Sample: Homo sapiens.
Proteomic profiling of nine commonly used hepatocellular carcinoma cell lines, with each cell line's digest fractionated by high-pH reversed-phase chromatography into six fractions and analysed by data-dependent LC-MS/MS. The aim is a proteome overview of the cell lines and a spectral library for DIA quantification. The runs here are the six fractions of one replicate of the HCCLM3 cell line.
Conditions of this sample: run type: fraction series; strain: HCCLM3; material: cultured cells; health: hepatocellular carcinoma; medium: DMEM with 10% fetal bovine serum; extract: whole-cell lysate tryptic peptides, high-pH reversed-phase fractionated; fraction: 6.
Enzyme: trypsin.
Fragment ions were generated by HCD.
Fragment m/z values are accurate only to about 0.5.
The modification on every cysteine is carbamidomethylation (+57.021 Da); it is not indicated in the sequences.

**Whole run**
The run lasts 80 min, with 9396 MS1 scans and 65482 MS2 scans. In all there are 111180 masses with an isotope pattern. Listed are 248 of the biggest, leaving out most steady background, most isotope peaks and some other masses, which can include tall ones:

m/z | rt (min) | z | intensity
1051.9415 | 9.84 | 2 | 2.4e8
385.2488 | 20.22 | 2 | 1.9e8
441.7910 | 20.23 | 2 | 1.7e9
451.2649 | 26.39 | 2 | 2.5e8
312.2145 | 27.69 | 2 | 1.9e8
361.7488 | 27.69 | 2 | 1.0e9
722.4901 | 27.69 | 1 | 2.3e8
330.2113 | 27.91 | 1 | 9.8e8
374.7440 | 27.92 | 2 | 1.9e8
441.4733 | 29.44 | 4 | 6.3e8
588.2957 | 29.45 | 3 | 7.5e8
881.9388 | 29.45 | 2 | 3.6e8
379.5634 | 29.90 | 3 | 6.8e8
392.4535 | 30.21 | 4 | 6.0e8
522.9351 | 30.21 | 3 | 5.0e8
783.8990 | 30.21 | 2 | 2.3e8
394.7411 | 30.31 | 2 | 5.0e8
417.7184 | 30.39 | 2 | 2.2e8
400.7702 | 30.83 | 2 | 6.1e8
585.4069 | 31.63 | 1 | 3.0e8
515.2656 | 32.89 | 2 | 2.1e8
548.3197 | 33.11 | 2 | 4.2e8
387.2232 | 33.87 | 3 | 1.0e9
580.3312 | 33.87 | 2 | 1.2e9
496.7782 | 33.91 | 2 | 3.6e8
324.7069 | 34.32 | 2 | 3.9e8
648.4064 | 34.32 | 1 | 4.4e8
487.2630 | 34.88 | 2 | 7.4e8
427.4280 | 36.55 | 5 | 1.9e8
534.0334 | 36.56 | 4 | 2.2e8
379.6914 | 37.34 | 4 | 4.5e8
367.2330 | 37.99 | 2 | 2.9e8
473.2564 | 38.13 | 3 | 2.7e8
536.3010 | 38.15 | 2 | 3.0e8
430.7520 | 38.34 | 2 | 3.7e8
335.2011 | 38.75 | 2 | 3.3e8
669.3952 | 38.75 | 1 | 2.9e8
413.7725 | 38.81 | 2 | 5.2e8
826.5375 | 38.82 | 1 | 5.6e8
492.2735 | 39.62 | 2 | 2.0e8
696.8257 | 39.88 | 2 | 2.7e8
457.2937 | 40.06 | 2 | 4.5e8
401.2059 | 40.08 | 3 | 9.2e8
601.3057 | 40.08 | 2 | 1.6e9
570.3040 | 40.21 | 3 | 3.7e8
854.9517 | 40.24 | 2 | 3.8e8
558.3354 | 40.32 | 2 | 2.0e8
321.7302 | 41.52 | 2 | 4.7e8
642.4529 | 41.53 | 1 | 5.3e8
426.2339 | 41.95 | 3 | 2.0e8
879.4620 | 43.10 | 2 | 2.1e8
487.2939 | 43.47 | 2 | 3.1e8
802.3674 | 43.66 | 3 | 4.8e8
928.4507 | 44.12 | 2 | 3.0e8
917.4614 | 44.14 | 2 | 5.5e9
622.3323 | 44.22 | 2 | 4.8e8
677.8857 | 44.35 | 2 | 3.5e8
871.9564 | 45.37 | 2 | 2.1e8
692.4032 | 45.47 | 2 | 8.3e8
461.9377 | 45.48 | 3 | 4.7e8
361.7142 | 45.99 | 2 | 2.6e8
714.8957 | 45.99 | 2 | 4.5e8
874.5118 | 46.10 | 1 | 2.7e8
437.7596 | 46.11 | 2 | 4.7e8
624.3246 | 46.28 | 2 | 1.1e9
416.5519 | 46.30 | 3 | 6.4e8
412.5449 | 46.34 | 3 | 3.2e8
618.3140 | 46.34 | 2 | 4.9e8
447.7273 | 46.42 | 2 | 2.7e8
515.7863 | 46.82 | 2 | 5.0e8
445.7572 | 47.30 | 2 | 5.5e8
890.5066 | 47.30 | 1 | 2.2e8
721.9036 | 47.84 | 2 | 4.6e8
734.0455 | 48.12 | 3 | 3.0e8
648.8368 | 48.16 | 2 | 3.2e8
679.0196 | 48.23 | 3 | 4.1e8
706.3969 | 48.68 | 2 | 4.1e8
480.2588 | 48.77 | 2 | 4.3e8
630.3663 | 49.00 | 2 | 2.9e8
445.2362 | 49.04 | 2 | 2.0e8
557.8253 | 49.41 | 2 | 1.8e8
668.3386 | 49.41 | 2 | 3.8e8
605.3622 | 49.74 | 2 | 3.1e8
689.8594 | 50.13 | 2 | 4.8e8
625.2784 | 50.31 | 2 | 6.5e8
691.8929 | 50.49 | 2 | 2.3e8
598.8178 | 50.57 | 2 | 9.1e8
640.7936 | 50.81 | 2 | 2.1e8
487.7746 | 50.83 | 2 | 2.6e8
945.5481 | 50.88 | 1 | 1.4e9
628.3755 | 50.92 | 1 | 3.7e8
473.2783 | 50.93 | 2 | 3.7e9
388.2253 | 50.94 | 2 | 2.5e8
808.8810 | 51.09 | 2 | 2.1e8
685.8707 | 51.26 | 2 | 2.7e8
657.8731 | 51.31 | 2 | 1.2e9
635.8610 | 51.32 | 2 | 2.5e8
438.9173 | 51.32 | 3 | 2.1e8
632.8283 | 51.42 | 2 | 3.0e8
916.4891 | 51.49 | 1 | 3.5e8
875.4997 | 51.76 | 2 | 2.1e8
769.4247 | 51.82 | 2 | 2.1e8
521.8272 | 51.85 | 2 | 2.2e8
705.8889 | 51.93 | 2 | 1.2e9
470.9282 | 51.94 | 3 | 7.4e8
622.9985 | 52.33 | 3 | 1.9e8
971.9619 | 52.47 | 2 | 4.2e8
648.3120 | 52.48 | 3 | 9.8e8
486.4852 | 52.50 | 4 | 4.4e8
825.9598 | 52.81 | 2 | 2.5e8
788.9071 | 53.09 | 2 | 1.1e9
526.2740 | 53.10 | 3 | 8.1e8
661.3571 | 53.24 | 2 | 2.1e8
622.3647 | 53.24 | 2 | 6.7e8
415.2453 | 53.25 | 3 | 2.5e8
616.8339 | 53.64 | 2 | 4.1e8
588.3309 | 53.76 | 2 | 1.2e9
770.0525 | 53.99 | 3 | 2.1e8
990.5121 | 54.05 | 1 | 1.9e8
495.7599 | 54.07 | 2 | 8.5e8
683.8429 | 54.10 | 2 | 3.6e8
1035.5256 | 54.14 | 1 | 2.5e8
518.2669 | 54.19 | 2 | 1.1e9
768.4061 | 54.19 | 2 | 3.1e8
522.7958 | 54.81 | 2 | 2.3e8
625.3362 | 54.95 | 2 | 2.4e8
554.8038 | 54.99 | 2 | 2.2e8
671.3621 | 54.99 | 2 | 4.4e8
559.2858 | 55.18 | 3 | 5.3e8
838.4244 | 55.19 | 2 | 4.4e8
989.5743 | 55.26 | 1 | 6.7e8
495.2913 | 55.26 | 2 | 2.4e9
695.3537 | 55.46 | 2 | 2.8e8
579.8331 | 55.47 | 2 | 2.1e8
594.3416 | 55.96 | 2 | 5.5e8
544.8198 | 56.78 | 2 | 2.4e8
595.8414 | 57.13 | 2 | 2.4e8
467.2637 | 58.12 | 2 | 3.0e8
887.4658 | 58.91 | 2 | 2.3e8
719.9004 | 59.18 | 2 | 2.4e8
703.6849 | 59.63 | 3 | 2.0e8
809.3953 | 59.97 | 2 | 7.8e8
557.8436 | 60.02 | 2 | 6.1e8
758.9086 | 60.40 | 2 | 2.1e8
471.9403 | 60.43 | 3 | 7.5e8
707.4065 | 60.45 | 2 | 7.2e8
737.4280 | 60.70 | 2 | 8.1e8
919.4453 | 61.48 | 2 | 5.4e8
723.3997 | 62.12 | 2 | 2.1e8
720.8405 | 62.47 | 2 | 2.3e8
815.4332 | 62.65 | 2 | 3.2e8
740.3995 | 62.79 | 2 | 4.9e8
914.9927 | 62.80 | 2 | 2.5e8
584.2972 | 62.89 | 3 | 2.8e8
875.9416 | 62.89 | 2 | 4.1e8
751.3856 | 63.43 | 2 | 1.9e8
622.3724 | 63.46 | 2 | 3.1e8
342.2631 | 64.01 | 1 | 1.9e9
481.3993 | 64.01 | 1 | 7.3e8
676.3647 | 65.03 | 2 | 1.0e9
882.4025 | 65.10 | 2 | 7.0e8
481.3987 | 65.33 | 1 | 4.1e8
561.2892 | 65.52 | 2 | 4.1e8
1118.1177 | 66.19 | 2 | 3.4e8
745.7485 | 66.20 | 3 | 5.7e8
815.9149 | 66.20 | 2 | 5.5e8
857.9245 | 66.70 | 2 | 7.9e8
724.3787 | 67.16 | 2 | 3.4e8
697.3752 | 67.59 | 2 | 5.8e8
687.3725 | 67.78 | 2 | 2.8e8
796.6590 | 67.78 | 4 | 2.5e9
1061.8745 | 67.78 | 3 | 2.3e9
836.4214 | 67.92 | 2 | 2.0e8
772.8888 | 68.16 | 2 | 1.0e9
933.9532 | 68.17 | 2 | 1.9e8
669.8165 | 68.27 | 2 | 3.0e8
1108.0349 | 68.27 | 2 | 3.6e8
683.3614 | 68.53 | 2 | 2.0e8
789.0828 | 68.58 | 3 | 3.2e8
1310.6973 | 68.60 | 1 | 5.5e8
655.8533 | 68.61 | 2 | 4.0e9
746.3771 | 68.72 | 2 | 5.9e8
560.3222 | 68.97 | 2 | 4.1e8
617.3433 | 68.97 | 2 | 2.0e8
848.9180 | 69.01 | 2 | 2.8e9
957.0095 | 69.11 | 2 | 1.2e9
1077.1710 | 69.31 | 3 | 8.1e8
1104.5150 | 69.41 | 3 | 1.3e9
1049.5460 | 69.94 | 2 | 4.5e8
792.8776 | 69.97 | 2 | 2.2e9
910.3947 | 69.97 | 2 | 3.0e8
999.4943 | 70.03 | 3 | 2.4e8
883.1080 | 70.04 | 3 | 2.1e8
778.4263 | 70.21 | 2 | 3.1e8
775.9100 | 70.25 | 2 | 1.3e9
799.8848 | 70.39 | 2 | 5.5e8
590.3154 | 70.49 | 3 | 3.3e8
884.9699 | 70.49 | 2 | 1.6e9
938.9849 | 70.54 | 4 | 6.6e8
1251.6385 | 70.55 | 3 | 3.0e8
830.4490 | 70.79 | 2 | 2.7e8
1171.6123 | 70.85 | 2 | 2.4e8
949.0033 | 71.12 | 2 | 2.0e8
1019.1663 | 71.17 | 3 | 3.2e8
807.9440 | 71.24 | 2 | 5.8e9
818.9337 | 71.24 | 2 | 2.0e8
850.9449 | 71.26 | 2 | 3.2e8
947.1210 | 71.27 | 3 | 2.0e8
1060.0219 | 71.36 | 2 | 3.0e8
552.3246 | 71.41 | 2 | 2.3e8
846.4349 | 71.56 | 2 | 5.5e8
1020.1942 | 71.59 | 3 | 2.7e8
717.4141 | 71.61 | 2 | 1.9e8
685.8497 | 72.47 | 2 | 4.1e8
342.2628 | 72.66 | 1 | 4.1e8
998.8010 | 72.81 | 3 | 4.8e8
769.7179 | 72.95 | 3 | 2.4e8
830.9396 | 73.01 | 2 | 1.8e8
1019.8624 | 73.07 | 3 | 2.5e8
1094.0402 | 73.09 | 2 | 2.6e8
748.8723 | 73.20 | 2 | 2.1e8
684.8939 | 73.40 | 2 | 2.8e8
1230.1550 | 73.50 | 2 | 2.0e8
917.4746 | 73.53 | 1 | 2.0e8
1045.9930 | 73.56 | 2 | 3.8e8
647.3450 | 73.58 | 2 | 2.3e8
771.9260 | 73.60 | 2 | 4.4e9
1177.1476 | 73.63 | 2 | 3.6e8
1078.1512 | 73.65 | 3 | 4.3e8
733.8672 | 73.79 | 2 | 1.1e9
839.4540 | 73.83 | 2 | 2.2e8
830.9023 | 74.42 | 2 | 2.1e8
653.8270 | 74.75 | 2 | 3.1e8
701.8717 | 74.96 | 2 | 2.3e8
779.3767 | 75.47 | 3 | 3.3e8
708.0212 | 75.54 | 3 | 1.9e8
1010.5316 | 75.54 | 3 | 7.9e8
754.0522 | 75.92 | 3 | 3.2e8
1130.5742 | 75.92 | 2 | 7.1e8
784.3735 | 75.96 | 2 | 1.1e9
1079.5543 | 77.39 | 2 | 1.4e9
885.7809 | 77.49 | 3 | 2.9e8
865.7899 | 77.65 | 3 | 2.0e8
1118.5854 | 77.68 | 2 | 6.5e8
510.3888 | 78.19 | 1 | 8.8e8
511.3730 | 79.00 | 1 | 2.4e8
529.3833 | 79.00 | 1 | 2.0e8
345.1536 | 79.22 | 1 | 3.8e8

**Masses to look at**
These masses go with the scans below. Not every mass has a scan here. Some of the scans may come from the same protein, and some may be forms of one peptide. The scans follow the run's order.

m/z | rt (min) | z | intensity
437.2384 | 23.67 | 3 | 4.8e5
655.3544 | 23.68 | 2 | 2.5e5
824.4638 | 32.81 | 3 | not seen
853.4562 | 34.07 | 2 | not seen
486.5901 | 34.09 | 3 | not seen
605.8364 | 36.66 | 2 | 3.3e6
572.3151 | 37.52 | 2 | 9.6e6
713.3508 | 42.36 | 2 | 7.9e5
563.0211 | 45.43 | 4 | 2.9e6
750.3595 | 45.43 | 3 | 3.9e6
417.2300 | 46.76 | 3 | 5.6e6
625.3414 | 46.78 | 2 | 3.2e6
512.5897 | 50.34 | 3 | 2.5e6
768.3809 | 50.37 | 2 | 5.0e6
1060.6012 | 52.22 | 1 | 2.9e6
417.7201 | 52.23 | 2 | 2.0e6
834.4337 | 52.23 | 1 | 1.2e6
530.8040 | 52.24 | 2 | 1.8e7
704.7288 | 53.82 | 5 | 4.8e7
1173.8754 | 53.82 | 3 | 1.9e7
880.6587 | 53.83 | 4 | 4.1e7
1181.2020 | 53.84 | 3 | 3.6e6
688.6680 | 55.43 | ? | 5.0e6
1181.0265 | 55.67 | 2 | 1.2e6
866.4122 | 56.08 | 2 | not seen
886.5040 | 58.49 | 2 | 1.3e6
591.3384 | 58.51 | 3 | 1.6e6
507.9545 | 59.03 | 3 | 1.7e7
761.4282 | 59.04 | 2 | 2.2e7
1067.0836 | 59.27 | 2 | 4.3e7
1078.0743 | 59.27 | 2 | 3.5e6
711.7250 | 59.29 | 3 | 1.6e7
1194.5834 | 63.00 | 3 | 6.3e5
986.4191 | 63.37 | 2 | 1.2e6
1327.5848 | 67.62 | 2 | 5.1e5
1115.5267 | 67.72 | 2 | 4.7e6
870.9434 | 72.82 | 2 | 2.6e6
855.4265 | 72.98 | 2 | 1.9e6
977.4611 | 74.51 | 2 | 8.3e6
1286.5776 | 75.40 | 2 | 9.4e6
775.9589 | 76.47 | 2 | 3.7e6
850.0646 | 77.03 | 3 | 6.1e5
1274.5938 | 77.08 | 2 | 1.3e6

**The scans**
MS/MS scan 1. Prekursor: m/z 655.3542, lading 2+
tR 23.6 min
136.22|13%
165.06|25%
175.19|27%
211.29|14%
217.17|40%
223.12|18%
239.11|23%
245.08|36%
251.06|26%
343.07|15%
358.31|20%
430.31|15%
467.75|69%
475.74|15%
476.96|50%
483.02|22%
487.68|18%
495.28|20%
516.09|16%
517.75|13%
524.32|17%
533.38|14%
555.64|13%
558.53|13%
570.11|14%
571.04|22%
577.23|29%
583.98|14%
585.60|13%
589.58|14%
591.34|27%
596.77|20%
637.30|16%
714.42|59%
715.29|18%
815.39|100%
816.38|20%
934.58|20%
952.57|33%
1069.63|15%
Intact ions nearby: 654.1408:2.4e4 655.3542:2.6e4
Fragment ions:
- y1, 175.19
- a2, 217.17
- b2, 245.08
- b3, 358.31
- y8-H2O++, 467.75
- y8++, 476.96
- b4, 495.28
- y9++, 533.38
- y5, 577.23
- y6, 714.42
- y6 13C, 715.29
- y7, 815.39
- y8-H2O, 934.58
- y8, 952.57
Interpretation: MLLHTHTITSR
Match probability: 99%
Other candidates: none close
Source protein: Stalled ribosome sensor GCN1 (GCN1, Q92616)

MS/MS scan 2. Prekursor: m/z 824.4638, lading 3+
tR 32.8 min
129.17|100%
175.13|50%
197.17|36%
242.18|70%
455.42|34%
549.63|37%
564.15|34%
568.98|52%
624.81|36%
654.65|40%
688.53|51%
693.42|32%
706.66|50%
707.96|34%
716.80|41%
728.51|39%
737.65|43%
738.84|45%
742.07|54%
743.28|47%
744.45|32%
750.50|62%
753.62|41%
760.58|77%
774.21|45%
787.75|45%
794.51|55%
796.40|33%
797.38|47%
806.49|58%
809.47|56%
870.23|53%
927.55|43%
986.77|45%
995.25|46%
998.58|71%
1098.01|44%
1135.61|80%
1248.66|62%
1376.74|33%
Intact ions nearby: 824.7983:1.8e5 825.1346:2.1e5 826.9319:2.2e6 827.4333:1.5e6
Fragment ions:
- y1-H2O, 129.17
- b2, 242.18
- y12++, 624.81
- b19+++ or b12-H2O++, 728.51
- b12++, 737.65
- y9, 927.55
- y18++, 995.25
- y10, 998.58
- y11, 1135.61
- y12, 1248.66
- y13, 1376.74
Interpretation: KLQIVQQEQQLHASNRPALAAK
Match probability: 90%
Other candidates: none close
Source protein: mRNA-decapping enzyme 1B (DCP1B, Q8IZD4)

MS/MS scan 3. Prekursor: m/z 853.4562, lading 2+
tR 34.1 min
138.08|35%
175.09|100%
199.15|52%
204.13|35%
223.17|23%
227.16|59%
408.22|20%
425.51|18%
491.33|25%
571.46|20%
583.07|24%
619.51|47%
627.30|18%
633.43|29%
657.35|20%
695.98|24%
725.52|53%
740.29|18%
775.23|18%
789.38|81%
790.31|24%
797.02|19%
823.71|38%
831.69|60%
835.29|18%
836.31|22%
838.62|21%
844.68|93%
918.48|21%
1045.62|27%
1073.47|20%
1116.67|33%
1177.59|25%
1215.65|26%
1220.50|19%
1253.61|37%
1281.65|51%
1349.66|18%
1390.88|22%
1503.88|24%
Fragment ions:
- y1, 175.09
- a2, 199.15
- b2, 227.16
- y3-NH3, 408.22
- b4, 491.33
- y5 or a6, 633.43
- y13++, 740.29
- y14++, 797.02
- p-H2O++, 844.68
- b9-H2O, 918.48
- y9, 1045.62
- b10, 1073.47
- y11, 1215.65
- b12, 1281.65
- y12-NH3, 1349.66
Interpretation: LLLEGISSTHAHHLR + a sodium ion in place of a proton (+21.982 Da) (site open)
Match probability: 90%
Other candidates: none close
Source protein: Endophilin-B1 (SH3GLB1, Q9Y371)

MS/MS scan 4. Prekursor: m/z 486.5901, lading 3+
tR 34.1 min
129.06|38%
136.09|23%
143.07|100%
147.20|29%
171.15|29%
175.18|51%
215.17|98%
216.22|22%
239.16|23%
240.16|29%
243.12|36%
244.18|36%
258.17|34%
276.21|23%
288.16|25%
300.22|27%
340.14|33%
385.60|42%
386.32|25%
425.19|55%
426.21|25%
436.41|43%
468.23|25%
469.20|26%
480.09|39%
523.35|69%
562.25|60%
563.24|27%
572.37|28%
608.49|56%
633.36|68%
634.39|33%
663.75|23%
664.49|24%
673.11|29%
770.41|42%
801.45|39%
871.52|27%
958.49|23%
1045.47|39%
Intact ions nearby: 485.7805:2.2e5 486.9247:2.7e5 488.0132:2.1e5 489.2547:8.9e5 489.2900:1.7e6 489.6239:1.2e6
Compared with scan 3, this peptide measures about 248.15 Da lighter. The peaks in common include scan 3's y1 and y9. Shifted by that mass, divided by the ion's charge: that scan's b4 to 243.12 (b2 here), y14++ to 673.11 (y12++ here).
Fragment ions:
- y1, 175.18
- a2, 215.17
- b2, 243.12
- y2, 288.16
- b3, 300.22
- y6++, 385.60
- y3, 425.19
- y7++, 436.41
- y8++, 480.09
- y9++, 523.35
- y4, 562.25
- y4 13C, 563.24
- y11++, 608.49
- y5, 633.36
- y5 13C, 634.39
- y12-H2O++, 663.75
- y12++, 673.11
- y6, 770.41
- y7, 871.52
- y8, 958.49
- y9, 1045.47
Interpretation: LEGISSTHAHHLR
Match probability: 99%
Other candidates: none close
Source protein: Endophilin-B1 (SH3GLB1, Q9Y371)

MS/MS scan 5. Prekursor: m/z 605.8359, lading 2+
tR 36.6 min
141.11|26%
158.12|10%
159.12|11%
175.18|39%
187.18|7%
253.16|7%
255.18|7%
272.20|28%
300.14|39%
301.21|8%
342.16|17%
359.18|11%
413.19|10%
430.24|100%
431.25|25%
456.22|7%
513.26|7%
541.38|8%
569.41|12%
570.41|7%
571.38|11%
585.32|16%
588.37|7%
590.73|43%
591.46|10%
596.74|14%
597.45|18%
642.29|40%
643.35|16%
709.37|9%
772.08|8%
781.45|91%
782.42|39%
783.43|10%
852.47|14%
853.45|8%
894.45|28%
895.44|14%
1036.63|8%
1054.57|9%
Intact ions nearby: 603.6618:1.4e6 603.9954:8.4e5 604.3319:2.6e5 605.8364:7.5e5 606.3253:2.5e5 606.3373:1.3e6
Fragment ions:
- y1-NH3, 158.12
- immonium W, 159.12
- y1, 175.18
- a2, 272.20
- b2, 300.14
- y3-NH3, 342.16
- y3, 359.18
- b3 or y4-NH3, 413.19
- y4, 430.24
- y4 13C, 431.25
- y8++, 456.22
- a4, 541.38
- b4, 569.41
- p-H2O++, 596.74
- y6, 642.29
- y6 13C, 643.35
- b6, 781.45
- b6 13C, 782.42
- b7, 852.47
- b7 13C, 853.45
- y8-NH3, 894.45
- y8-NH3 13C, 895.44
- b9, 1036.63
Interpretation: LWIRPDAPSR
Match probability: 99%
Other candidates: none close
Source protein: Cystathionine beta-synthase (CBS, P35520)

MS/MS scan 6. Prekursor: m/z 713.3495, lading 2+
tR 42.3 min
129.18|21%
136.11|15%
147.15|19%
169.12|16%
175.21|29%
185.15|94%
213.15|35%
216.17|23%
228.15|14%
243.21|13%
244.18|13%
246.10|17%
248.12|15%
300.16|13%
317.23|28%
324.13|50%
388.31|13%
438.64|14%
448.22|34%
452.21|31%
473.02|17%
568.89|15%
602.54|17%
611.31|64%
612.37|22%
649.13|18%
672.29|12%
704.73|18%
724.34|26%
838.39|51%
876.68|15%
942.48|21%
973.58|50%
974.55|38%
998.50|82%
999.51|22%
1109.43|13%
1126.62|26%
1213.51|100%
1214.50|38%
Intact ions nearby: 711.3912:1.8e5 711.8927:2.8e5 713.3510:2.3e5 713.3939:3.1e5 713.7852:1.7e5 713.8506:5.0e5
Fragment ions:
- immonium Y, 136.11
- y1, 175.21
- a2, 185.15
- b2, 213.15
- y2-H2O, 228.15
- y2, 246.10
- b3, 300.16
- y3, 317.23
- y4, 448.22
- y5, 611.31
- y5 13C, 612.37
- y6, 724.34
- y7, 838.39
- y8, 998.50
- y8 13C, 999.51
- b9, 1109.43
- y9, 1126.62
- y10, 1213.51
- y10 13C, 1214.50
Interpretation: LVSQCNLYMAAR
Match probability: 99%
Other candidates: none close
Source protein: Cysteine--tRNA ligase, cytoplasmic (CARS1, P49589)

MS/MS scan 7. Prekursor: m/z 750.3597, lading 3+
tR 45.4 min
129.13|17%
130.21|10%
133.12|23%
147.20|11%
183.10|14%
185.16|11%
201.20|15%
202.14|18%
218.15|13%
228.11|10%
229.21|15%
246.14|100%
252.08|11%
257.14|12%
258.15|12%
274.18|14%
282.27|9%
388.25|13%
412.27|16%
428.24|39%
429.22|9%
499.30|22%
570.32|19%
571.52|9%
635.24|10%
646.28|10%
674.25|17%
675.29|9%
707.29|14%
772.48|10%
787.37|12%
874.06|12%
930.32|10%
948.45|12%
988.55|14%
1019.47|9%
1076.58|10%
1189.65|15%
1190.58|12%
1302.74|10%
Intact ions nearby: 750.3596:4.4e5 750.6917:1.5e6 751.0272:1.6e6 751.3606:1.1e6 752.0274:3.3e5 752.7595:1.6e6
Fragment ions:
- y1-H2O, 129.13
- a1, 133.12
- y1, 147.20
- a2, 246.14
- b4++, 252.08
- y2-H2O or b2-NH3, 257.14
- b2, 274.18
- b3, 388.25
- y3, 412.27
- y4, 499.30
- y5, 570.32
- y5 13C, 571.52
- a5, 635.24
- b5-NH3, 646.28
- y6, 707.29
- y14++, 874.06
- b7-NH3, 930.32
- y8, 948.45
- y9, 1076.58
- y10, 1189.65
- y10 13C, 1190.58
- y11, 1302.74
Interpretation: CLNDCFHILQLQHASHQK
Match probability: 99%
Other candidates: none close
Source protein: Oxysterol-binding protein-related protein 11 (OSBPL11, Q9BXB4)

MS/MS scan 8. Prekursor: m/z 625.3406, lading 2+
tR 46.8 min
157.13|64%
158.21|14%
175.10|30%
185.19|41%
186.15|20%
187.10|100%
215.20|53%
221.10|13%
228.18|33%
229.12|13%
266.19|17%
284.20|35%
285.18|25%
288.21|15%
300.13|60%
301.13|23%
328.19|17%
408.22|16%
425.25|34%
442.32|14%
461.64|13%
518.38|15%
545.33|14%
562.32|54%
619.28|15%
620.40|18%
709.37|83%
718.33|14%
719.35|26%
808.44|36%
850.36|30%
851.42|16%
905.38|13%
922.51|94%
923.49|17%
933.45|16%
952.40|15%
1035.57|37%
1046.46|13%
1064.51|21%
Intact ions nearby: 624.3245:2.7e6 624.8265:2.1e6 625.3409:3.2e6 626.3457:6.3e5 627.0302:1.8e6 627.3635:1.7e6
Fragment ions:
- y1-H2O, 157.13
- y1, 175.10
- a2, 187.10
- b2, 215.20
- y2, 288.21
- a3, 300.13
- b3, 328.19
- y3-NH3, 408.22
- y3, 425.25
- b4, 442.32
- y8++, 518.38
- y4-NH3, 545.33
- y4, 562.32
- y5, 709.37
- y6, 808.44
- y7-NH3, 905.38
- y7, 922.51
- y7 13C, 923.49
- y8, 1035.57
Interpretation: DVINVFHHLR
Match probability: 99%
Other candidates: none close
Source protein: Cyclin-L1 (CCNL1, Q9UK58)

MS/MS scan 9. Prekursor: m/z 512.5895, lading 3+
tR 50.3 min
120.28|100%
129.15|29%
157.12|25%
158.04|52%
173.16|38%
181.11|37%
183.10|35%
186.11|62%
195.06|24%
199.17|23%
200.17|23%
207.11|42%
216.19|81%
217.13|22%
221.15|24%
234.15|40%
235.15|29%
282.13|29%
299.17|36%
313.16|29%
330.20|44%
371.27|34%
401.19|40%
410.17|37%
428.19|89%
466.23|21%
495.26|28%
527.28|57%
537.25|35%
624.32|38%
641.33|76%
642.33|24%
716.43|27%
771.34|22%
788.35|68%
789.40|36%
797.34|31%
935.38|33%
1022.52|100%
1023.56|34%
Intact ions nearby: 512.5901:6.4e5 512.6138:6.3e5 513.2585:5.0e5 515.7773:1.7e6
Fragment ions:
- immonium F, 120.28
- y1-H2O, 129.15
- y3++, 186.11
- b2-NH3, 199.17
- b2, 216.19
- y2, 234.15
- b3-NH3, 313.16
- b3, 330.20
- y3, 371.27
- b4, 401.19
- y4, 428.19
- y5, 527.28
- y6, 641.33
- y6 13C, 642.33
- y7-NH3, 771.34
- y7, 788.35
- y7 13C, 789.40
- y8, 935.38
- y9, 1022.52
- y9 13C, 1023.56
Interpretation: SQNAISFFNVGHSK
Match probability: 99%
Other candidates: none close
Source protein: Oxysterol-binding protein-related protein 11 (OSBPL11, Q9BXB4)

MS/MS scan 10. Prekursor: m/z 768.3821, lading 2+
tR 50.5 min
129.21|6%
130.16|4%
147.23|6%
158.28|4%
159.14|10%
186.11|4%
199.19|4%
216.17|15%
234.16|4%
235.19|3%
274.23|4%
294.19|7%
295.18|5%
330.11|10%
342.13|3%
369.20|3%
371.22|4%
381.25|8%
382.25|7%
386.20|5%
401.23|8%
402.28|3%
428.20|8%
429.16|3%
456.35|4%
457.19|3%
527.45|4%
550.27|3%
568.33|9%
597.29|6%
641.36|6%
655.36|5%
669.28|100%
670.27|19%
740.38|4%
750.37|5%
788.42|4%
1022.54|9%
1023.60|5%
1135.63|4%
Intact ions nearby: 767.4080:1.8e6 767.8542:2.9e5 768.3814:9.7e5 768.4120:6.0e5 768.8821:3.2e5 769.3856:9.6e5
Same neutral mass as scan 9, in a different charge state and at about the same time. Shared peaks include that scan's b4, y2, y3, y4, y5, y6, y7 and y9.
Fragment ions:
- y1-H2O, 129.21
- y1, 147.23
- b2-NH3, 199.19
- b2 or y2-H2O, 216.17
- y2, 234.16
- b3, 330.11
- y3, 371.22
- b4, 401.23
- y4, 428.20
- y5, 527.45
- y10++, 568.33
- y6, 641.36
- y7, 788.42
- y9, 1022.54
- y9 13C, 1023.60
- y10, 1135.63
Interpretation: SQNAISFFNVGHSK
Match probability: 99%
Other candidates: none close
Source protein: Oxysterol-binding protein-related protein 11 (OSBPL11, Q9BXB4)

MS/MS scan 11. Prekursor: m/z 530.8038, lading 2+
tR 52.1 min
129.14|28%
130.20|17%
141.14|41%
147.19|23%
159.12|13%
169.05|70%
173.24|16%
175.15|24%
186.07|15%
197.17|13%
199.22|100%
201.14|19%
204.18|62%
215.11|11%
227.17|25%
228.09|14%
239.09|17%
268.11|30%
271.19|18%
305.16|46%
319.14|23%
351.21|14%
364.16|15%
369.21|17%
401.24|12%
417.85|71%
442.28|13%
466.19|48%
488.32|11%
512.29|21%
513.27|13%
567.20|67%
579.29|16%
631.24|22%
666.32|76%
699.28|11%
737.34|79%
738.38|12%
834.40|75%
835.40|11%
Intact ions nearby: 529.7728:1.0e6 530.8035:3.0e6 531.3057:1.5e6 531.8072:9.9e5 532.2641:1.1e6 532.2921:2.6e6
Fragment ions:
- y1-H2O, 129.14
- y1, 147.19
- y2-H2O, 186.07
- a2, 199.22
- y2, 204.18
- b2, 227.17
- y3, 319.14
- y7++, 369.21
- y8++, 417.85
- y4, 466.19
- y5, 567.20
- y6, 666.32
- y7, 737.34
- y7 13C, 738.38
- y8, 834.40
- y8 13C, 835.40
Interpretation: LLPAVTFDGK
Match probability: 99%
Other candidates: none close
Source protein: UDP-N-acetylhexosamine pyrophosphorylase-like protein 1 (UAP1L1, Q3KQV9)

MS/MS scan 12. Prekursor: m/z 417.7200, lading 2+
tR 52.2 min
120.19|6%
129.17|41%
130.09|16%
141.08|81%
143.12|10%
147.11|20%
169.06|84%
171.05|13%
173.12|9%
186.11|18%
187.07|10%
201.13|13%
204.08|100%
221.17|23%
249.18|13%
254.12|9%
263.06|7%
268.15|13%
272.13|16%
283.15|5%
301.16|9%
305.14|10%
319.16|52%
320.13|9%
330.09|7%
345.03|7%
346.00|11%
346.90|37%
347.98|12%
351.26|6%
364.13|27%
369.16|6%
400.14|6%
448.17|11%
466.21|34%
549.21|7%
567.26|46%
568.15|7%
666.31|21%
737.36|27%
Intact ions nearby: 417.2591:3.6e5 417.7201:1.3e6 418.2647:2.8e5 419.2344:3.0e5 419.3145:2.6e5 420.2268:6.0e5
Relative to scan 11, this peptide measures about 226.17 Da lighter. The two peak together, so the shorter may have broken off the longer in the ion source. Recurring here: that scan's y1, y2, y3, y4, y5, y6 and y7.
Fragment ions:
- immonium F, 120.19
- y1-H2O, 129.17
- a2, 141.08
- y1, 147.11
- b2, 169.06
- y2-H2O, 186.11
- y2, 204.08
- b3, 268.15
- y3-H2O, 301.16
- y3, 319.16
- b4-H2O, 351.26
- b4, 369.16
- y4-H2O, 448.17
- y4, 466.21
- y5-H2O, 549.21
- y5, 567.26
- y5 13C, 568.15
- y6, 666.31
- y7, 737.36
Interpretation: PAVTFDGK
Match probability: 99%
Other candidates: none close
Source protein: UDP-N-acetylhexosamine pyrophosphorylase-like protein 1 (UAP1L1, Q3KQV9)

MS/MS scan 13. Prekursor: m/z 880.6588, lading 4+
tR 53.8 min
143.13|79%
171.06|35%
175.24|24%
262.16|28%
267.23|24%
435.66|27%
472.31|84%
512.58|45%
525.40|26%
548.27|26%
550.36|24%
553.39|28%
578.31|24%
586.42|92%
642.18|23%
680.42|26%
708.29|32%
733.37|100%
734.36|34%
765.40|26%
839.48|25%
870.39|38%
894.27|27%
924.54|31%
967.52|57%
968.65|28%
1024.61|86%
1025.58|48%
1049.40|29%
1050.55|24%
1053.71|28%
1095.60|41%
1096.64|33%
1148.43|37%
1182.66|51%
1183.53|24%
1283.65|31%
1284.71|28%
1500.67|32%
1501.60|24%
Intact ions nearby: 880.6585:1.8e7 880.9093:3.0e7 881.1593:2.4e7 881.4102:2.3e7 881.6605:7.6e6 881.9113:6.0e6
Fragment ions:
- a2, 143.13
- b2, 171.06
- y1, 175.24
- y2, 262.16
- y7++, 435.66
- y4, 472.31
- b10++, 525.40
- y10++, 548.27
- b6-H2O, 553.39
- y5, 586.42
- y12++, 642.18
- a7, 680.42
- b7, 708.29
- y6, 733.37
- y6 13C, 734.36
- b8, 765.40
- y7, 870.39
- y17++, 894.27
- b17++, 924.54
- y8, 967.52
- y8 13C, 968.65
- y9, 1024.61
- y9 13C, 1025.58
- b10 or b30+++, 1049.40
- y20++, 1053.71
- y10, 1095.60
- y10 13C, 1096.64
- b11, 1148.43
- y11, 1182.66
- y11 13C, 1183.53
- y12, 1283.65
- y12 13C, 1284.71
- y14, 1500.67
- y14 13C, 1501.60
Interpretation: GLTEGLHGFHVHEFGDNTAGCTSAGPHFNPLSR
Match probability: 99%
Other candidates: none close
Source protein: Superoxide dismutase [Cu-Zn] (SOD1, P00441)

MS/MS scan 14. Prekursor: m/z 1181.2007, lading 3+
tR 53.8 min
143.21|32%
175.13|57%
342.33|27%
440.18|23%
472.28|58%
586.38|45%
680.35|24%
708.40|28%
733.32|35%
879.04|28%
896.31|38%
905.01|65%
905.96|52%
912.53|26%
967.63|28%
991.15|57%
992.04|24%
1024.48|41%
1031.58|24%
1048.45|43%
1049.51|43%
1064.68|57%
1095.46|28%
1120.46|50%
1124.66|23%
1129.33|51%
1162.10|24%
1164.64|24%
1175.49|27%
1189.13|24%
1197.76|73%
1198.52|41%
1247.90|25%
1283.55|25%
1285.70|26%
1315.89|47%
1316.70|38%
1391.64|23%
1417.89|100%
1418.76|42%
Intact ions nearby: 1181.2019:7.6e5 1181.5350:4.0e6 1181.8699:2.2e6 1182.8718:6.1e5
Fragment ions:
- a2, 143.21
- y1, 175.13
- b5-H2O, 440.18
- y4, 472.28
- y5, 586.38
- a7, 680.35
- b7, 708.40
- y6, 733.32
- b9, 912.53
- y8, 967.63
- y19++, 991.15
- y9, 1024.48
- b10-H2O, 1031.58
- y20++, 1064.68
- y10, 1095.46
- y31+++, 1124.66
- y21++, 1129.33
- y11-H2O, 1164.64
- p-H2O+++, 1175.49
- y22++, 1197.76
- y12, 1283.55
- b12, 1285.70
- y24++, 1315.89
- y26++, 1417.89
Interpretation: GLTEGLHGFHVHEFGDNTAGCTSAGPHFNPLSR + a sodium ion in place of a proton (+21.982 Da) (site open)
Match probability: 40%
Other candidates: none close
Source protein: Superoxide dismutase [Cu-Zn] (SOD1, P00441), if the peptide is right

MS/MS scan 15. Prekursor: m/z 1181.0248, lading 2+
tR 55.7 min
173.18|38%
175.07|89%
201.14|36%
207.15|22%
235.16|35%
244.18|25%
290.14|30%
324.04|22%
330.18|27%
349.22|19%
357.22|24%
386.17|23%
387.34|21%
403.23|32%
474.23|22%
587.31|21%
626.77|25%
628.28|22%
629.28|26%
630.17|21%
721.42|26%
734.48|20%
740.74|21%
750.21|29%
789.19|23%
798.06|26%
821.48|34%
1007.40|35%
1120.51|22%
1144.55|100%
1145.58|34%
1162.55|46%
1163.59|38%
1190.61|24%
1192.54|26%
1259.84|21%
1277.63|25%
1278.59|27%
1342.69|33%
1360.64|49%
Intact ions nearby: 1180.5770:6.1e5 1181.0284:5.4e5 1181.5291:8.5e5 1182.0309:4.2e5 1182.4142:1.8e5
Fragment ions:
- a2, 173.18
- y1, 175.07
- b2, 201.14
- b3, 330.18
- y3-NH3, 386.17
- y3, 403.23
- y4, 474.23
- y5, 587.31
- y6, 734.48
- b6-NH3, 750.21
- y13++, 798.06
- y7, 821.48
- y8, 1007.40
- y9, 1144.55
- y9 13C, 1145.58
- y11, 1360.64
Interpretation: TVECYNPHTDHWSFLAPMR
Match probability: 99%
Other candidates: none close
Source protein: Influenza virus NS1A-binding protein (IVNS1ABP, Q9Y6Y0)

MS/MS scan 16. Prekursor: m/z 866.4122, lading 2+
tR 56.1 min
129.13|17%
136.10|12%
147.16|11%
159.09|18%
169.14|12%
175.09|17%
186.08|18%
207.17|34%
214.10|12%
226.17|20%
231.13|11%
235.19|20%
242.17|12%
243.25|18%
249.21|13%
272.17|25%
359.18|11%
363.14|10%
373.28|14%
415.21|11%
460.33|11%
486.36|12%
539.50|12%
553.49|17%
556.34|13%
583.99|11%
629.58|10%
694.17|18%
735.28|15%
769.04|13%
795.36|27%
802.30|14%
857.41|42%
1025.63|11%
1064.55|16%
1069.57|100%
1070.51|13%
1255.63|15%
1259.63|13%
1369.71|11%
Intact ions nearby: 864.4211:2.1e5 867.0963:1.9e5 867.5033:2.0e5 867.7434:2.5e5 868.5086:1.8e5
Fragment ions:
- immonium Y, 136.10
- immonium W, 159.09
- y1, 175.09
- a2, 207.17
- b2, 235.19
- y2, 272.17
- b3, 363.14
- y3, 373.28
- b4-NH3, 460.33
- y4, 486.36
- y9, 1069.57
- y9 13C, 1070.51
- y10, 1255.63
- y11, 1369.71
Interpretation: SFQNWPDYAHLTPR
Match probability: 99%
Other candidates: none close
Source protein: E3 ubiquitin-protein ligase XIAP (XIAP, P98170)

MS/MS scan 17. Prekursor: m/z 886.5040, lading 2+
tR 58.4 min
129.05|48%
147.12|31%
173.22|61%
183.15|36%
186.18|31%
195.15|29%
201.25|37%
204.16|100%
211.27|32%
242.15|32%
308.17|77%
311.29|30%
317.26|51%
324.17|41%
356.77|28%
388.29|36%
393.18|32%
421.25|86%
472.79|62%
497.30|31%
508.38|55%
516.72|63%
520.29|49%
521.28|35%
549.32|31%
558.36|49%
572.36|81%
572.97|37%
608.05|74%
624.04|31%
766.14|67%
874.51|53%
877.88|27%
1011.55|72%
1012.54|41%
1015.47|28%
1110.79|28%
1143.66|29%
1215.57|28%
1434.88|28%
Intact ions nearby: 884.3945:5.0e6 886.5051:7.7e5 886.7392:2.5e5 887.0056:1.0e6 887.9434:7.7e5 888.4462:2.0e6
Fragment ions:
- b2, 129.05
- y1, 147.12
- y2-H2O, 186.18
- y2, 204.16
- b3, 242.15
- a4, 311.29
- y3, 317.26
- y4, 388.29
- b6, 549.32
- y15++, 766.14
- y9, 874.51
- y10, 1011.55
- y10 13C, 1012.54
- y11, 1110.79
Interpretation: AGLPPILVHTDAAQALGK
Match probability: 99%
Other candidates: none close
Source protein: Selenocysteine lyase (SCLY, Q96I15)

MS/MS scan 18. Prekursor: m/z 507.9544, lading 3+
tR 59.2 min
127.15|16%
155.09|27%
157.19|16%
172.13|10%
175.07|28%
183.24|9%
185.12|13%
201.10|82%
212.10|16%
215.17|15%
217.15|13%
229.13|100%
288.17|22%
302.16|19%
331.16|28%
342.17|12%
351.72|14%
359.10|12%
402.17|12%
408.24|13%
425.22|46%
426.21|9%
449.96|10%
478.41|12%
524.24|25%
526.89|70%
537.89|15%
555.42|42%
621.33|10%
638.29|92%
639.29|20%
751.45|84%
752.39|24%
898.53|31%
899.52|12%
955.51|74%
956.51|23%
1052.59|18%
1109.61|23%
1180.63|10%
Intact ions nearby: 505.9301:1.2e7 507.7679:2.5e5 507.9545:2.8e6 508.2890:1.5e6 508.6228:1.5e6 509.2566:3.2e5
Fragment ions:
- y1, 175.07
- a2, 201.10
- b2, 229.13
- y2, 288.17
- b3, 342.17
- y9+++, 351.72
- y3-NH3, 408.24
- y3, 425.22
- y3 13C, 426.21
- y7++, 449.96
- y8++, 478.41
- y4, 524.24
- y9++, 526.89
- y10++, 555.42
- y5-NH3, 621.33
- y5, 638.29
- y5 13C, 639.29
- y6, 751.45
- y6 13C, 752.39
- y7, 898.53
- y7 13C, 899.52
- y8, 955.51
- y8 13C, 956.51
- y9, 1052.59
- y10, 1109.61
- y11, 1180.63
Interpretation: VEIAGPGFINVHLR
Match probability: 99%
Other candidates: none close
Source protein: Arginine--tRNA ligase, cytoplasmic (RARS1, P54136)

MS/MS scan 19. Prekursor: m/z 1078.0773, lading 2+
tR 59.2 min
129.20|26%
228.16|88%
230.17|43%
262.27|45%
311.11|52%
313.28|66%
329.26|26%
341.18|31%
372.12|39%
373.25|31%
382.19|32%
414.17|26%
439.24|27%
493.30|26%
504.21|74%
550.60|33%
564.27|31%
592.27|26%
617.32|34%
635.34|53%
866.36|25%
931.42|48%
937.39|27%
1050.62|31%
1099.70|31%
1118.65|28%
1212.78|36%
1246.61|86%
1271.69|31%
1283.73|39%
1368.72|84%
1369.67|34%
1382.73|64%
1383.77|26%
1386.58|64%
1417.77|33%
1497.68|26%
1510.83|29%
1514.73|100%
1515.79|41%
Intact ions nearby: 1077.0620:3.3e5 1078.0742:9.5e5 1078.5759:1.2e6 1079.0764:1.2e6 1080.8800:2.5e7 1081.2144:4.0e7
Fragment ions: nothing assigned
Interpretation: no reliable match

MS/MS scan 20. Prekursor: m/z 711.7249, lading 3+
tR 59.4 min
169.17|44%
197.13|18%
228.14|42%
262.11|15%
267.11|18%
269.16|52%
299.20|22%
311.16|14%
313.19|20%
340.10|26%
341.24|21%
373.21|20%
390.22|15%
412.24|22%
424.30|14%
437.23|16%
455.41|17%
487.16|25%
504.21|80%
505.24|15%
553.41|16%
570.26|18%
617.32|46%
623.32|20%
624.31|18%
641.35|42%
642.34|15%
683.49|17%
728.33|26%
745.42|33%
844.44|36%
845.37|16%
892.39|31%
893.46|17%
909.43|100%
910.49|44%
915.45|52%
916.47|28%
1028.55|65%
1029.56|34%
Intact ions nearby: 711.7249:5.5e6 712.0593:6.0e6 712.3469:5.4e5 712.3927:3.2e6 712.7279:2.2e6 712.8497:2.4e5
Fragment ions:
- b3, 228.14
- y2, 262.11
- a4, 313.19
- y6++ or y3-NH3, 373.21
- y3, 390.22
- b5-H2O, 424.30
- b10++, 455.41
- y4-NH3, 487.16
- y4, 504.21
- y4 13C, 505.24
- b12++, 553.41
- b6, 570.26
- y5, 617.32
- b7-H2O, 623.32
- b7, 641.35
- b7 13C, 642.34
- y6-NH3, 728.33
- y6, 745.42
- y7, 844.44
- y7 13C, 845.37
- b10, 909.43
- b10 13C, 910.49
- y8, 915.45
- y8 13C, 916.47
- y9, 1028.55
- y9 13C, 1029.56
Interpretation: LGGLTQAPGNPVLAVQINQDK
Match probability: 99%
Other candidates: none close
Source protein: Splicing factor U2AF 65 kDa subunit (U2AF2, P26368)

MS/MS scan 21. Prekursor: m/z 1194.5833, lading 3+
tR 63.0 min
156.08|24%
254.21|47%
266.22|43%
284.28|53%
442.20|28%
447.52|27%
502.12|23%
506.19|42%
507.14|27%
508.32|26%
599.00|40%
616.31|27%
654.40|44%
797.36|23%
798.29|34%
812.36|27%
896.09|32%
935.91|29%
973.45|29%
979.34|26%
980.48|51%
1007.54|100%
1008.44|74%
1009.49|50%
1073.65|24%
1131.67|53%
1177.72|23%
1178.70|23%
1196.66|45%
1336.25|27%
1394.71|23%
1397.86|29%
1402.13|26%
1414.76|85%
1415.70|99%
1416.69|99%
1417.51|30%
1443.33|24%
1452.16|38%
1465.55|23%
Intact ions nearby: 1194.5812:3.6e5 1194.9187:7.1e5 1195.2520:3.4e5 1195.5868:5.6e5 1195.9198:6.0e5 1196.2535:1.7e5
Fragment ions:
- b2, 254.21
- y2-H2O, 266.22
- y2, 284.28
- y4, 442.20
- b4, 506.19
- y19+++, 654.40
- b6, 797.36
- b14++, 812.36
- y19++, 980.48
- b8, 1007.54
- b8 13C, 1008.44
- y14, 1414.76
Interpretation: RPHDYQPLPGMSENPSVYVPGVVSTVVPDSAHK + a sodium ion in place of a proton (+21.982 Da) (site open)
Match probability: 40%
Other candidates: none close
Source protein: Splicing factor U2AF 65 kDa subunit (U2AF2, P26368), if the peptide is right

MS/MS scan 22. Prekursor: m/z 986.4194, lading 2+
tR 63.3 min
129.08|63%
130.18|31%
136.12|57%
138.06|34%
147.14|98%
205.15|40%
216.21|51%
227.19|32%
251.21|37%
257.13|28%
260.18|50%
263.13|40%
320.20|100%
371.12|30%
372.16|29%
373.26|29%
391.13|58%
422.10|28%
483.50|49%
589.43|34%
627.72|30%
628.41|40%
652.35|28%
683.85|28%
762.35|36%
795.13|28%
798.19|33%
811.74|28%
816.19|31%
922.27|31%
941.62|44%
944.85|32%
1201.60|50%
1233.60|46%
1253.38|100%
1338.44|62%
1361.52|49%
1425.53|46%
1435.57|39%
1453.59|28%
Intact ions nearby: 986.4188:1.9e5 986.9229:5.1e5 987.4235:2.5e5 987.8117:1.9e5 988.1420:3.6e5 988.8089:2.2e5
Fragment ions: nothing assigned
Interpretation: unknown

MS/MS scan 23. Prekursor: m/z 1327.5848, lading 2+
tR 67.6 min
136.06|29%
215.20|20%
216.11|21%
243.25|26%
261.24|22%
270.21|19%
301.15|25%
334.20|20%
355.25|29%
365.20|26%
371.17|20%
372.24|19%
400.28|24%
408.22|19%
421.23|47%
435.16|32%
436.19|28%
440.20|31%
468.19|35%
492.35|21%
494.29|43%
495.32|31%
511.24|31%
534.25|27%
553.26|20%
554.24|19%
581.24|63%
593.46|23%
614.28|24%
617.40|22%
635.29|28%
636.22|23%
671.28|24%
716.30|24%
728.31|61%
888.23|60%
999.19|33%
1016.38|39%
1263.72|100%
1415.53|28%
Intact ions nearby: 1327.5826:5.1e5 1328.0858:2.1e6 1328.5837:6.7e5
Fragment ions:
- immonium Y, 136.06
- a2, 215.20
- b2 or y3-H2O, 243.25
- y3, 261.24
- y4, 421.23
- b6-H2O, 511.24
- y5, 581.24
- a7, 614.28
- y6, 728.31
- y7, 888.23
- y8, 1016.38
- y12, 1415.53
Interpretation: ELASAGLYYTGIGDQVQCFCCGGK
Match probability: 90%
Other candidates: none close
Source protein: E3 ubiquitin-protein ligase XIAP (XIAP, P98170)

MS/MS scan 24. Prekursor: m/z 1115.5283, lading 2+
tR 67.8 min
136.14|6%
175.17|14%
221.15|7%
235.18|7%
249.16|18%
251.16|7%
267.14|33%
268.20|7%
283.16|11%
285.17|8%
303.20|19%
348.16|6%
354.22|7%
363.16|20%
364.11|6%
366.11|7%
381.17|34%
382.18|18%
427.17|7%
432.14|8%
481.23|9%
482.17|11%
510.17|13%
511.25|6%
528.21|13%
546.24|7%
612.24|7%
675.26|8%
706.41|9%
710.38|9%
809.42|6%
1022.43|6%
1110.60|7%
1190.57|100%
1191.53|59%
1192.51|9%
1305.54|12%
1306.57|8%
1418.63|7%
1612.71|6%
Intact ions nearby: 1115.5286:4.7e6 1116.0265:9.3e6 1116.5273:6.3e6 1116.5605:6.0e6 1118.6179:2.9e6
Fragment ions:
- y1, 175.17
- b2-H2O, 249.16
- b2, 267.14
- y2-H2O, 285.17
- y2, 303.20
- b3-H2O, 363.16
- b3, 381.17
- y3, 432.14
- b4-H2O, 510.17
- b4, 528.21
- b5, 675.26
- y5, 710.38
- y6, 809.42
- y10, 1190.57
- y10 13C, 1191.53
- y11 or b11-NH3, 1305.54
- y12, 1418.63
Interpretation: EHNFFHLDPANVVMFEQR
Match probability: 99%
Other candidates: none close
Source protein: UDP-N-acetylhexosamine pyrophosphorylase-like protein 1 (UAP1L1, Q3KQV9)

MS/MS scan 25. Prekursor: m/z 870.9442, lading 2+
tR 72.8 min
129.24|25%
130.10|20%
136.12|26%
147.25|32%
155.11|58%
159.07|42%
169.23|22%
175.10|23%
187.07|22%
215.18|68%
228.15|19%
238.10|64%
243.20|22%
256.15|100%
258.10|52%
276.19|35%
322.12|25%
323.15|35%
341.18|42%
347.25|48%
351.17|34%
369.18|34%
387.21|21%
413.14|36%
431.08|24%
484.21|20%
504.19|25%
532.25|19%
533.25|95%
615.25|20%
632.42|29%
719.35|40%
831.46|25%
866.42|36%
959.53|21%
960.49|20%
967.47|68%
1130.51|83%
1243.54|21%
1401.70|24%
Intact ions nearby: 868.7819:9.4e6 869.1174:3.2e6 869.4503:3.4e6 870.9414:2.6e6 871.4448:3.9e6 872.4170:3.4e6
Fragment ions:
- immonium Y, 136.12
- y1, 147.25
- immonium W, 159.07
- a2, 215.18
- b2, 243.20
- y2-H2O, 258.10
- y2, 276.19
- b3-H2O, 322.12
- y3, 347.25
- a4, 369.18
- y8++, 484.21
- y4, 533.25
- y5-NH3, 615.25
- y5, 632.42
- y6, 719.35
- y7, 866.42
- y8, 967.47
- y9, 1130.51
- y10, 1243.54
- y12, 1401.70
Interpretation: LEPGTLYTFSVWAEK
Match probability: 99%
Other candidates: none close
Source protein: Receptor-type tyrosine-protein phosphatase H (PTPRH, Q9HD43)

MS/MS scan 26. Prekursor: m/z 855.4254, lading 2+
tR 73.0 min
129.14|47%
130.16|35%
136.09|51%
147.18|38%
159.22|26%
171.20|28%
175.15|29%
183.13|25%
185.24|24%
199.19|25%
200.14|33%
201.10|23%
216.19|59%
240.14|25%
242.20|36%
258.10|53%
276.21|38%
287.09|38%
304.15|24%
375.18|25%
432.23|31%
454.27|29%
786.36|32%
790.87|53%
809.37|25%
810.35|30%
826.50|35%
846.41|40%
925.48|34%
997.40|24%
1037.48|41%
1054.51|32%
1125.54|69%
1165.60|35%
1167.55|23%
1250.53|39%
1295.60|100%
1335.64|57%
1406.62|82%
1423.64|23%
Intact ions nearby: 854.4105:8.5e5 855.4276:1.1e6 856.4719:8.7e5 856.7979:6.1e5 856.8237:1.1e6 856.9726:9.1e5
Fragment ions: nothing assigned
Interpretation: unassigned

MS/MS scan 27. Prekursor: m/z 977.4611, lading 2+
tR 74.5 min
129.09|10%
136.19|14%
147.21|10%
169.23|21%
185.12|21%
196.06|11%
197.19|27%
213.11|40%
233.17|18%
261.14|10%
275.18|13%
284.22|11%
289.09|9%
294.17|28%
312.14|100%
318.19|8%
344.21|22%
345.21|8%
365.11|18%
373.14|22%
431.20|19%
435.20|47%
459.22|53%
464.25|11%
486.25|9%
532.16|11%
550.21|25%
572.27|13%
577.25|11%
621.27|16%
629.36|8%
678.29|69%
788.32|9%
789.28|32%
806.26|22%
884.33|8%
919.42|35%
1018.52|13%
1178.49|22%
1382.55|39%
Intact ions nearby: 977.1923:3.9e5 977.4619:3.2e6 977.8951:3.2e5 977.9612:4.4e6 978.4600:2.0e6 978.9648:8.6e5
Fragment ions:
- y1-H2O, 129.09
- y1, 147.21
- a2, 185.12
- b2-NH3, 196.06
- b2, 213.11
- y3, 275.18
- a3, 284.22
- b3-H2O, 294.17
- b3, 312.14
- a4, 431.20
- y4, 435.20
- b4, 459.22
- y5-H2O, 532.16
- y5, 550.21
- b5, 572.27
- y6, 621.27
- b6, 629.36
- y7, 678.29
- y8-H2O, 788.32
- y8-NH3, 789.28
- y8, 806.26
- y9, 919.42
- y10, 1018.52
- y11, 1178.49
- y13, 1382.55
Interpretation: DPVFIGFCVLQGADCGAK
Match probability: 99%
Other candidates: none close
Source protein: UDP-N-acetylhexosamine pyrophosphorylase-like protein 1 (UAP1L1, Q3KQV9)

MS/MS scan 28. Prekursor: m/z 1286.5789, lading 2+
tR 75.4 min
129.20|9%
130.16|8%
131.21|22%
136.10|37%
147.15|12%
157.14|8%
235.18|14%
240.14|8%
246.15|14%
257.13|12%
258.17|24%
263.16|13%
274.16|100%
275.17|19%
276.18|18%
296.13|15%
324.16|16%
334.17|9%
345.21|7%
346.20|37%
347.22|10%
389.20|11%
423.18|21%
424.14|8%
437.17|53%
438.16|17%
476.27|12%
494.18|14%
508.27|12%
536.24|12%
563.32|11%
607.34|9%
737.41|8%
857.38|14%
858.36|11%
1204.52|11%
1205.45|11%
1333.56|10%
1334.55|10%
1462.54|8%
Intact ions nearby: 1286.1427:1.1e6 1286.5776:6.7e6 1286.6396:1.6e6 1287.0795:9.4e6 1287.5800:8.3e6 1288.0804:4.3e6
Fragment ions: nothing assigned
Interpretation: not identified

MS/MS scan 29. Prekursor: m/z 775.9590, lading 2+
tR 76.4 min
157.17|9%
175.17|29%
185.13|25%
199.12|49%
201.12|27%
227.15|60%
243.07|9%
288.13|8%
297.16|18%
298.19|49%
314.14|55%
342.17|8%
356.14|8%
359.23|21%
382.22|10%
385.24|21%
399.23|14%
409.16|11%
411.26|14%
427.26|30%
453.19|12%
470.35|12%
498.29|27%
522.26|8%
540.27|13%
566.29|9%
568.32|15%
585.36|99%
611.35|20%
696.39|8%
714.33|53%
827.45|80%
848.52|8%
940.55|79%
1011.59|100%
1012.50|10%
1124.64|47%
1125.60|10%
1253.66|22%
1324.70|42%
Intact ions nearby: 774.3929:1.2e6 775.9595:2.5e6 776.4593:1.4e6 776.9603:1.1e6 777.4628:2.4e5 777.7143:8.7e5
Fragment ions:
- y1-H2O, 157.17
- y1, 175.17
- a2, 199.12
- b2, 227.15
- y2, 288.13
- b3, 298.19
- y3-NH3, 342.17
- y3, 359.23
- a4, 399.23
- b4-H2O, 409.16
- b4, 427.26
- y4-H2O, 470.35
- b5-H2O, 522.26
- b5, 540.27
- y5-NH3, 568.32
- y5, 585.36
- b6, 611.35
- y6-H2O, 696.39
- y6, 714.33
- y7, 827.45
- y8, 940.55
- y9, 1011.59
- y9 13C, 1012.50
- y10, 1124.64
- y10 13C, 1125.60
- y11, 1253.66
- y12, 1324.70
Interpretation: LLAELALLEPEALR
Match probability: 99%
Other candidates: none close
Source protein: UDP-N-acetylhexosamine pyrophosphorylase-like protein 1 (UAP1L1, Q3KQV9)

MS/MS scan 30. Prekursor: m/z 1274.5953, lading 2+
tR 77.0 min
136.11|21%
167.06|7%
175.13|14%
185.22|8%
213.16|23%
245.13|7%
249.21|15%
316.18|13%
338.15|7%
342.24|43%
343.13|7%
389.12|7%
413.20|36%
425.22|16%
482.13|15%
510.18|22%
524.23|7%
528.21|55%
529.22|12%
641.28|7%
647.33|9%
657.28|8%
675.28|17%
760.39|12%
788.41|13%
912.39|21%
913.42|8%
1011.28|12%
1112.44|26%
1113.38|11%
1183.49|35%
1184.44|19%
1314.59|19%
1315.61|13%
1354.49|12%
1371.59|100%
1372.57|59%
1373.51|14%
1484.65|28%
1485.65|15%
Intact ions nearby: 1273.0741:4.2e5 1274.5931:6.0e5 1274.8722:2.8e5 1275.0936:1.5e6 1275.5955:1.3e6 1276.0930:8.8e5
Fragment ions:
- y1, 175.13
- a2, 249.21
- y2, 338.15
- y3, 425.22
- y4, 524.23
- y7, 912.39
- y7 13C, 913.42
- y8, 1011.28
- y9, 1112.44
- y9 13C, 1113.38
- y10, 1183.49
- y10 13C, 1184.44
- y11, 1314.59
- y11 13C, 1315.61
- y12-NH3, 1354.49
- y12, 1371.59
- y12 13C, 1372.57
- y13, 1484.65
- y13 13C, 1485.65
Interpretation: YIPDEADFLLGMATVNNCVSYR
Match probability: 99%
Other candidates: none close
Source protein: Caspase-8 (CASP8, Q14790)

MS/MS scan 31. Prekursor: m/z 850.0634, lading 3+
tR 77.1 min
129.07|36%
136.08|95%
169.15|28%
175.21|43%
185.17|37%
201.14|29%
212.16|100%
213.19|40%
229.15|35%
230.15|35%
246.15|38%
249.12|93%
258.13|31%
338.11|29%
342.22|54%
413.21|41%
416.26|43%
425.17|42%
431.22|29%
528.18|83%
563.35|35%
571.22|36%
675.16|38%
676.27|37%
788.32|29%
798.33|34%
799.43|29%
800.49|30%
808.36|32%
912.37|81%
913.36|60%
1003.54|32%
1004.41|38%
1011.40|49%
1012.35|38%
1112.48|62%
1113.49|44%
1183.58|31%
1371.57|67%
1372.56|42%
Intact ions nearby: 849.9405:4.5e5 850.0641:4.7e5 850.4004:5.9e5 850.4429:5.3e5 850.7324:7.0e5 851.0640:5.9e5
The same neutral mass as scan 30, in a different charge state and at about the same time. The peaks in common include that scan's y1, y2, y3, y7, y8, y9, y10 and y12.
Fragment ions:
- immonium Y, 136.08
- y1, 175.21
- a2, 249.12
- y2, 338.11
- y3, 425.17
- y6, 798.33
- y7, 912.37
- y7 13C, 913.36
- y8, 1011.40
- y8 13C, 1012.35
- y9, 1112.48
- y9 13C, 1113.49
- y10, 1183.58
- y12, 1371.57
- y12 13C, 1372.56
Interpretation: YIPDEADFLLGMATVNNCVSYR
Match probability: 99%
Other candidates: none close
Source protein: Caspase-8 (CASP8, Q14790)

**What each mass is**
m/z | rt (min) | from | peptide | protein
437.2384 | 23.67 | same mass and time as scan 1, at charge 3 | MLLHTHTITSR | GCN1
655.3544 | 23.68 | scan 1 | MLLHTHTITSR | GCN1
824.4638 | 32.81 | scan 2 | KLQIVQQEQQLHASNRPALAAK | DCP1B
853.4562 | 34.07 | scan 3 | LLLEGISSTHAHHLR plus a sodium ion in place of a proton (+21.982 Da), site not determined | SH3GLB1
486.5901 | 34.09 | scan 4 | LEGISSTHAHHLR | SH3GLB1
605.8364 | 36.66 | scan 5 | LWIRPDAPSR | CBS
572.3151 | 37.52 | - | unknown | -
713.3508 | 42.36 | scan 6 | LVSQCNLYMAAR | CARS1
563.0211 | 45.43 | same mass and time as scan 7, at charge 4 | CLNDCFHILQLQHASHQK | OSBPL11
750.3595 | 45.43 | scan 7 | CLNDCFHILQLQHASHQK | OSBPL11
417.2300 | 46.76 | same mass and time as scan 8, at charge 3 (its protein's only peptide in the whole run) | DVINVFHHLR | CCNL1 (rests on one peptide)
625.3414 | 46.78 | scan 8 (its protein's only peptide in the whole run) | DVINVFHHLR | CCNL1 (rests on one peptide)
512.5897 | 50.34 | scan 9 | SQNAISFFNVGHSK | OSBPL11
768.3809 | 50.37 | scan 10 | SQNAISFFNVGHSK | OSBPL11
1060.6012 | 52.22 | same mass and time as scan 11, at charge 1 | LLPAVTFDGK | UAP1L1
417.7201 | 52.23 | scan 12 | PAVTFDGK | UAP1L1
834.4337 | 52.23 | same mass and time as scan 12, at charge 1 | PAVTFDGK | UAP1L1
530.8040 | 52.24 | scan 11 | LLPAVTFDGK | UAP1L1
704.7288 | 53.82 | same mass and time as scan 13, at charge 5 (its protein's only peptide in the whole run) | GLTEGLHGFHVHEFGDNTAGCTSAGPHFNPLSR | SOD1 (rests on one peptide)
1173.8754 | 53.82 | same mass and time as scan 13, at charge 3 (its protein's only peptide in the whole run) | GLTEGLHGFHVHEFGDNTAGCTSAGPHFNPLSR | SOD1 (rests on one peptide)
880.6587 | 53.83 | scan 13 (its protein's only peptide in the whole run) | GLTEGLHGFHVHEFGDNTAGCTSAGPHFNPLSR | SOD1 (rests on one peptide)
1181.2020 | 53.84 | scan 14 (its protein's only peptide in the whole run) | GLTEGLHGFHVHEFGDNTAGCTSAGPHFNPLSR with a sodium ion in place of a proton (+21.982 Da) (unlocalised) (only a guess) | SOD1, if the peptide is right (rests on one peptide)
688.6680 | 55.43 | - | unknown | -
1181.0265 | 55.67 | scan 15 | TVECYNPHTDHWSFLAPMR | IVNS1ABP
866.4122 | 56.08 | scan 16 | SFQNWPDYAHLTPR | XIAP
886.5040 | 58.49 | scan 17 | AGLPPILVHTDAAQALGK | SCLY
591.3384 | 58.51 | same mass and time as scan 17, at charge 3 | AGLPPILVHTDAAQALGK | SCLY
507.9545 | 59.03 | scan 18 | VEIAGPGFINVHLR | RARS1
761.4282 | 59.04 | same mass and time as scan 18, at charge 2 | VEIAGPGFINVHLR | RARS1
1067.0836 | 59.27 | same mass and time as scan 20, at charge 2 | LGGLTQAPGNPVLAVQINQDK | U2AF2
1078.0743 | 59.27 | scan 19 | unknown | -
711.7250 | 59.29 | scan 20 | LGGLTQAPGNPVLAVQINQDK | U2AF2
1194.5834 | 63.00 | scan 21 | RPHDYQPLPGMSENPSVYVPGVVSTVVPDSAHK with a sodium ion in place of a proton (+21.982 Da) (unlocalised) (only a guess) | U2AF2, if the peptide is right
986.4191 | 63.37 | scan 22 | unknown | -
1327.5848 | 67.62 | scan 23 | ELASAGLYYTGIGDQVQCFCCGGK | XIAP
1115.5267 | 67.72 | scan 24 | EHNFFHLDPANVVMFEQR | UAP1L1
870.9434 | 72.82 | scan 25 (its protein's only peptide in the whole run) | LEPGTLYTFSVWAEK | PTPRH (rests on one peptide)
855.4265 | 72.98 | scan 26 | unknown | -
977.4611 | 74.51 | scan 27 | DPVFIGFCVLQGADCGAK | UAP1L1
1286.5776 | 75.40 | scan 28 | unknown | -
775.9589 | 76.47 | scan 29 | LLAELALLEPEALR | UAP1L1
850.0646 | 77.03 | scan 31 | YIPDEADFLLGMATVNNCVSYR | CASP8
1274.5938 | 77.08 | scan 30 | YIPDEADFLLGMATVNNCVSYR | CASP8

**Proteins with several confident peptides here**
- Scans 3 and 4: 2 peptides of Endophilin-B1 (SH3GLB1, Q9Y371). These scans cover residues 211-225 of its 365 residues.
- Scans 7, 9 and 10: 2 peptides of Oxysterol-binding protein-related protein 11 (OSBPL11, Q9BXB4). These scans cover residues 189-202 and 267-284 of its 747 residues.
- Scans 11, 12, 24, 27 and 29: 5 peptides of UDP-N-acetylhexosamine pyrophosphorylase-like protein 1 (UAP1L1, Q3KQV9). These scans cover residues 34-47, 183-210 and 264-281 of its 507 residues.
- Scans 16 and 23: 2 peptides of E3 ubiquitin-protein ligase XIAP (XIAP, P98170). These scans cover residues 169-206 of its 497 residues.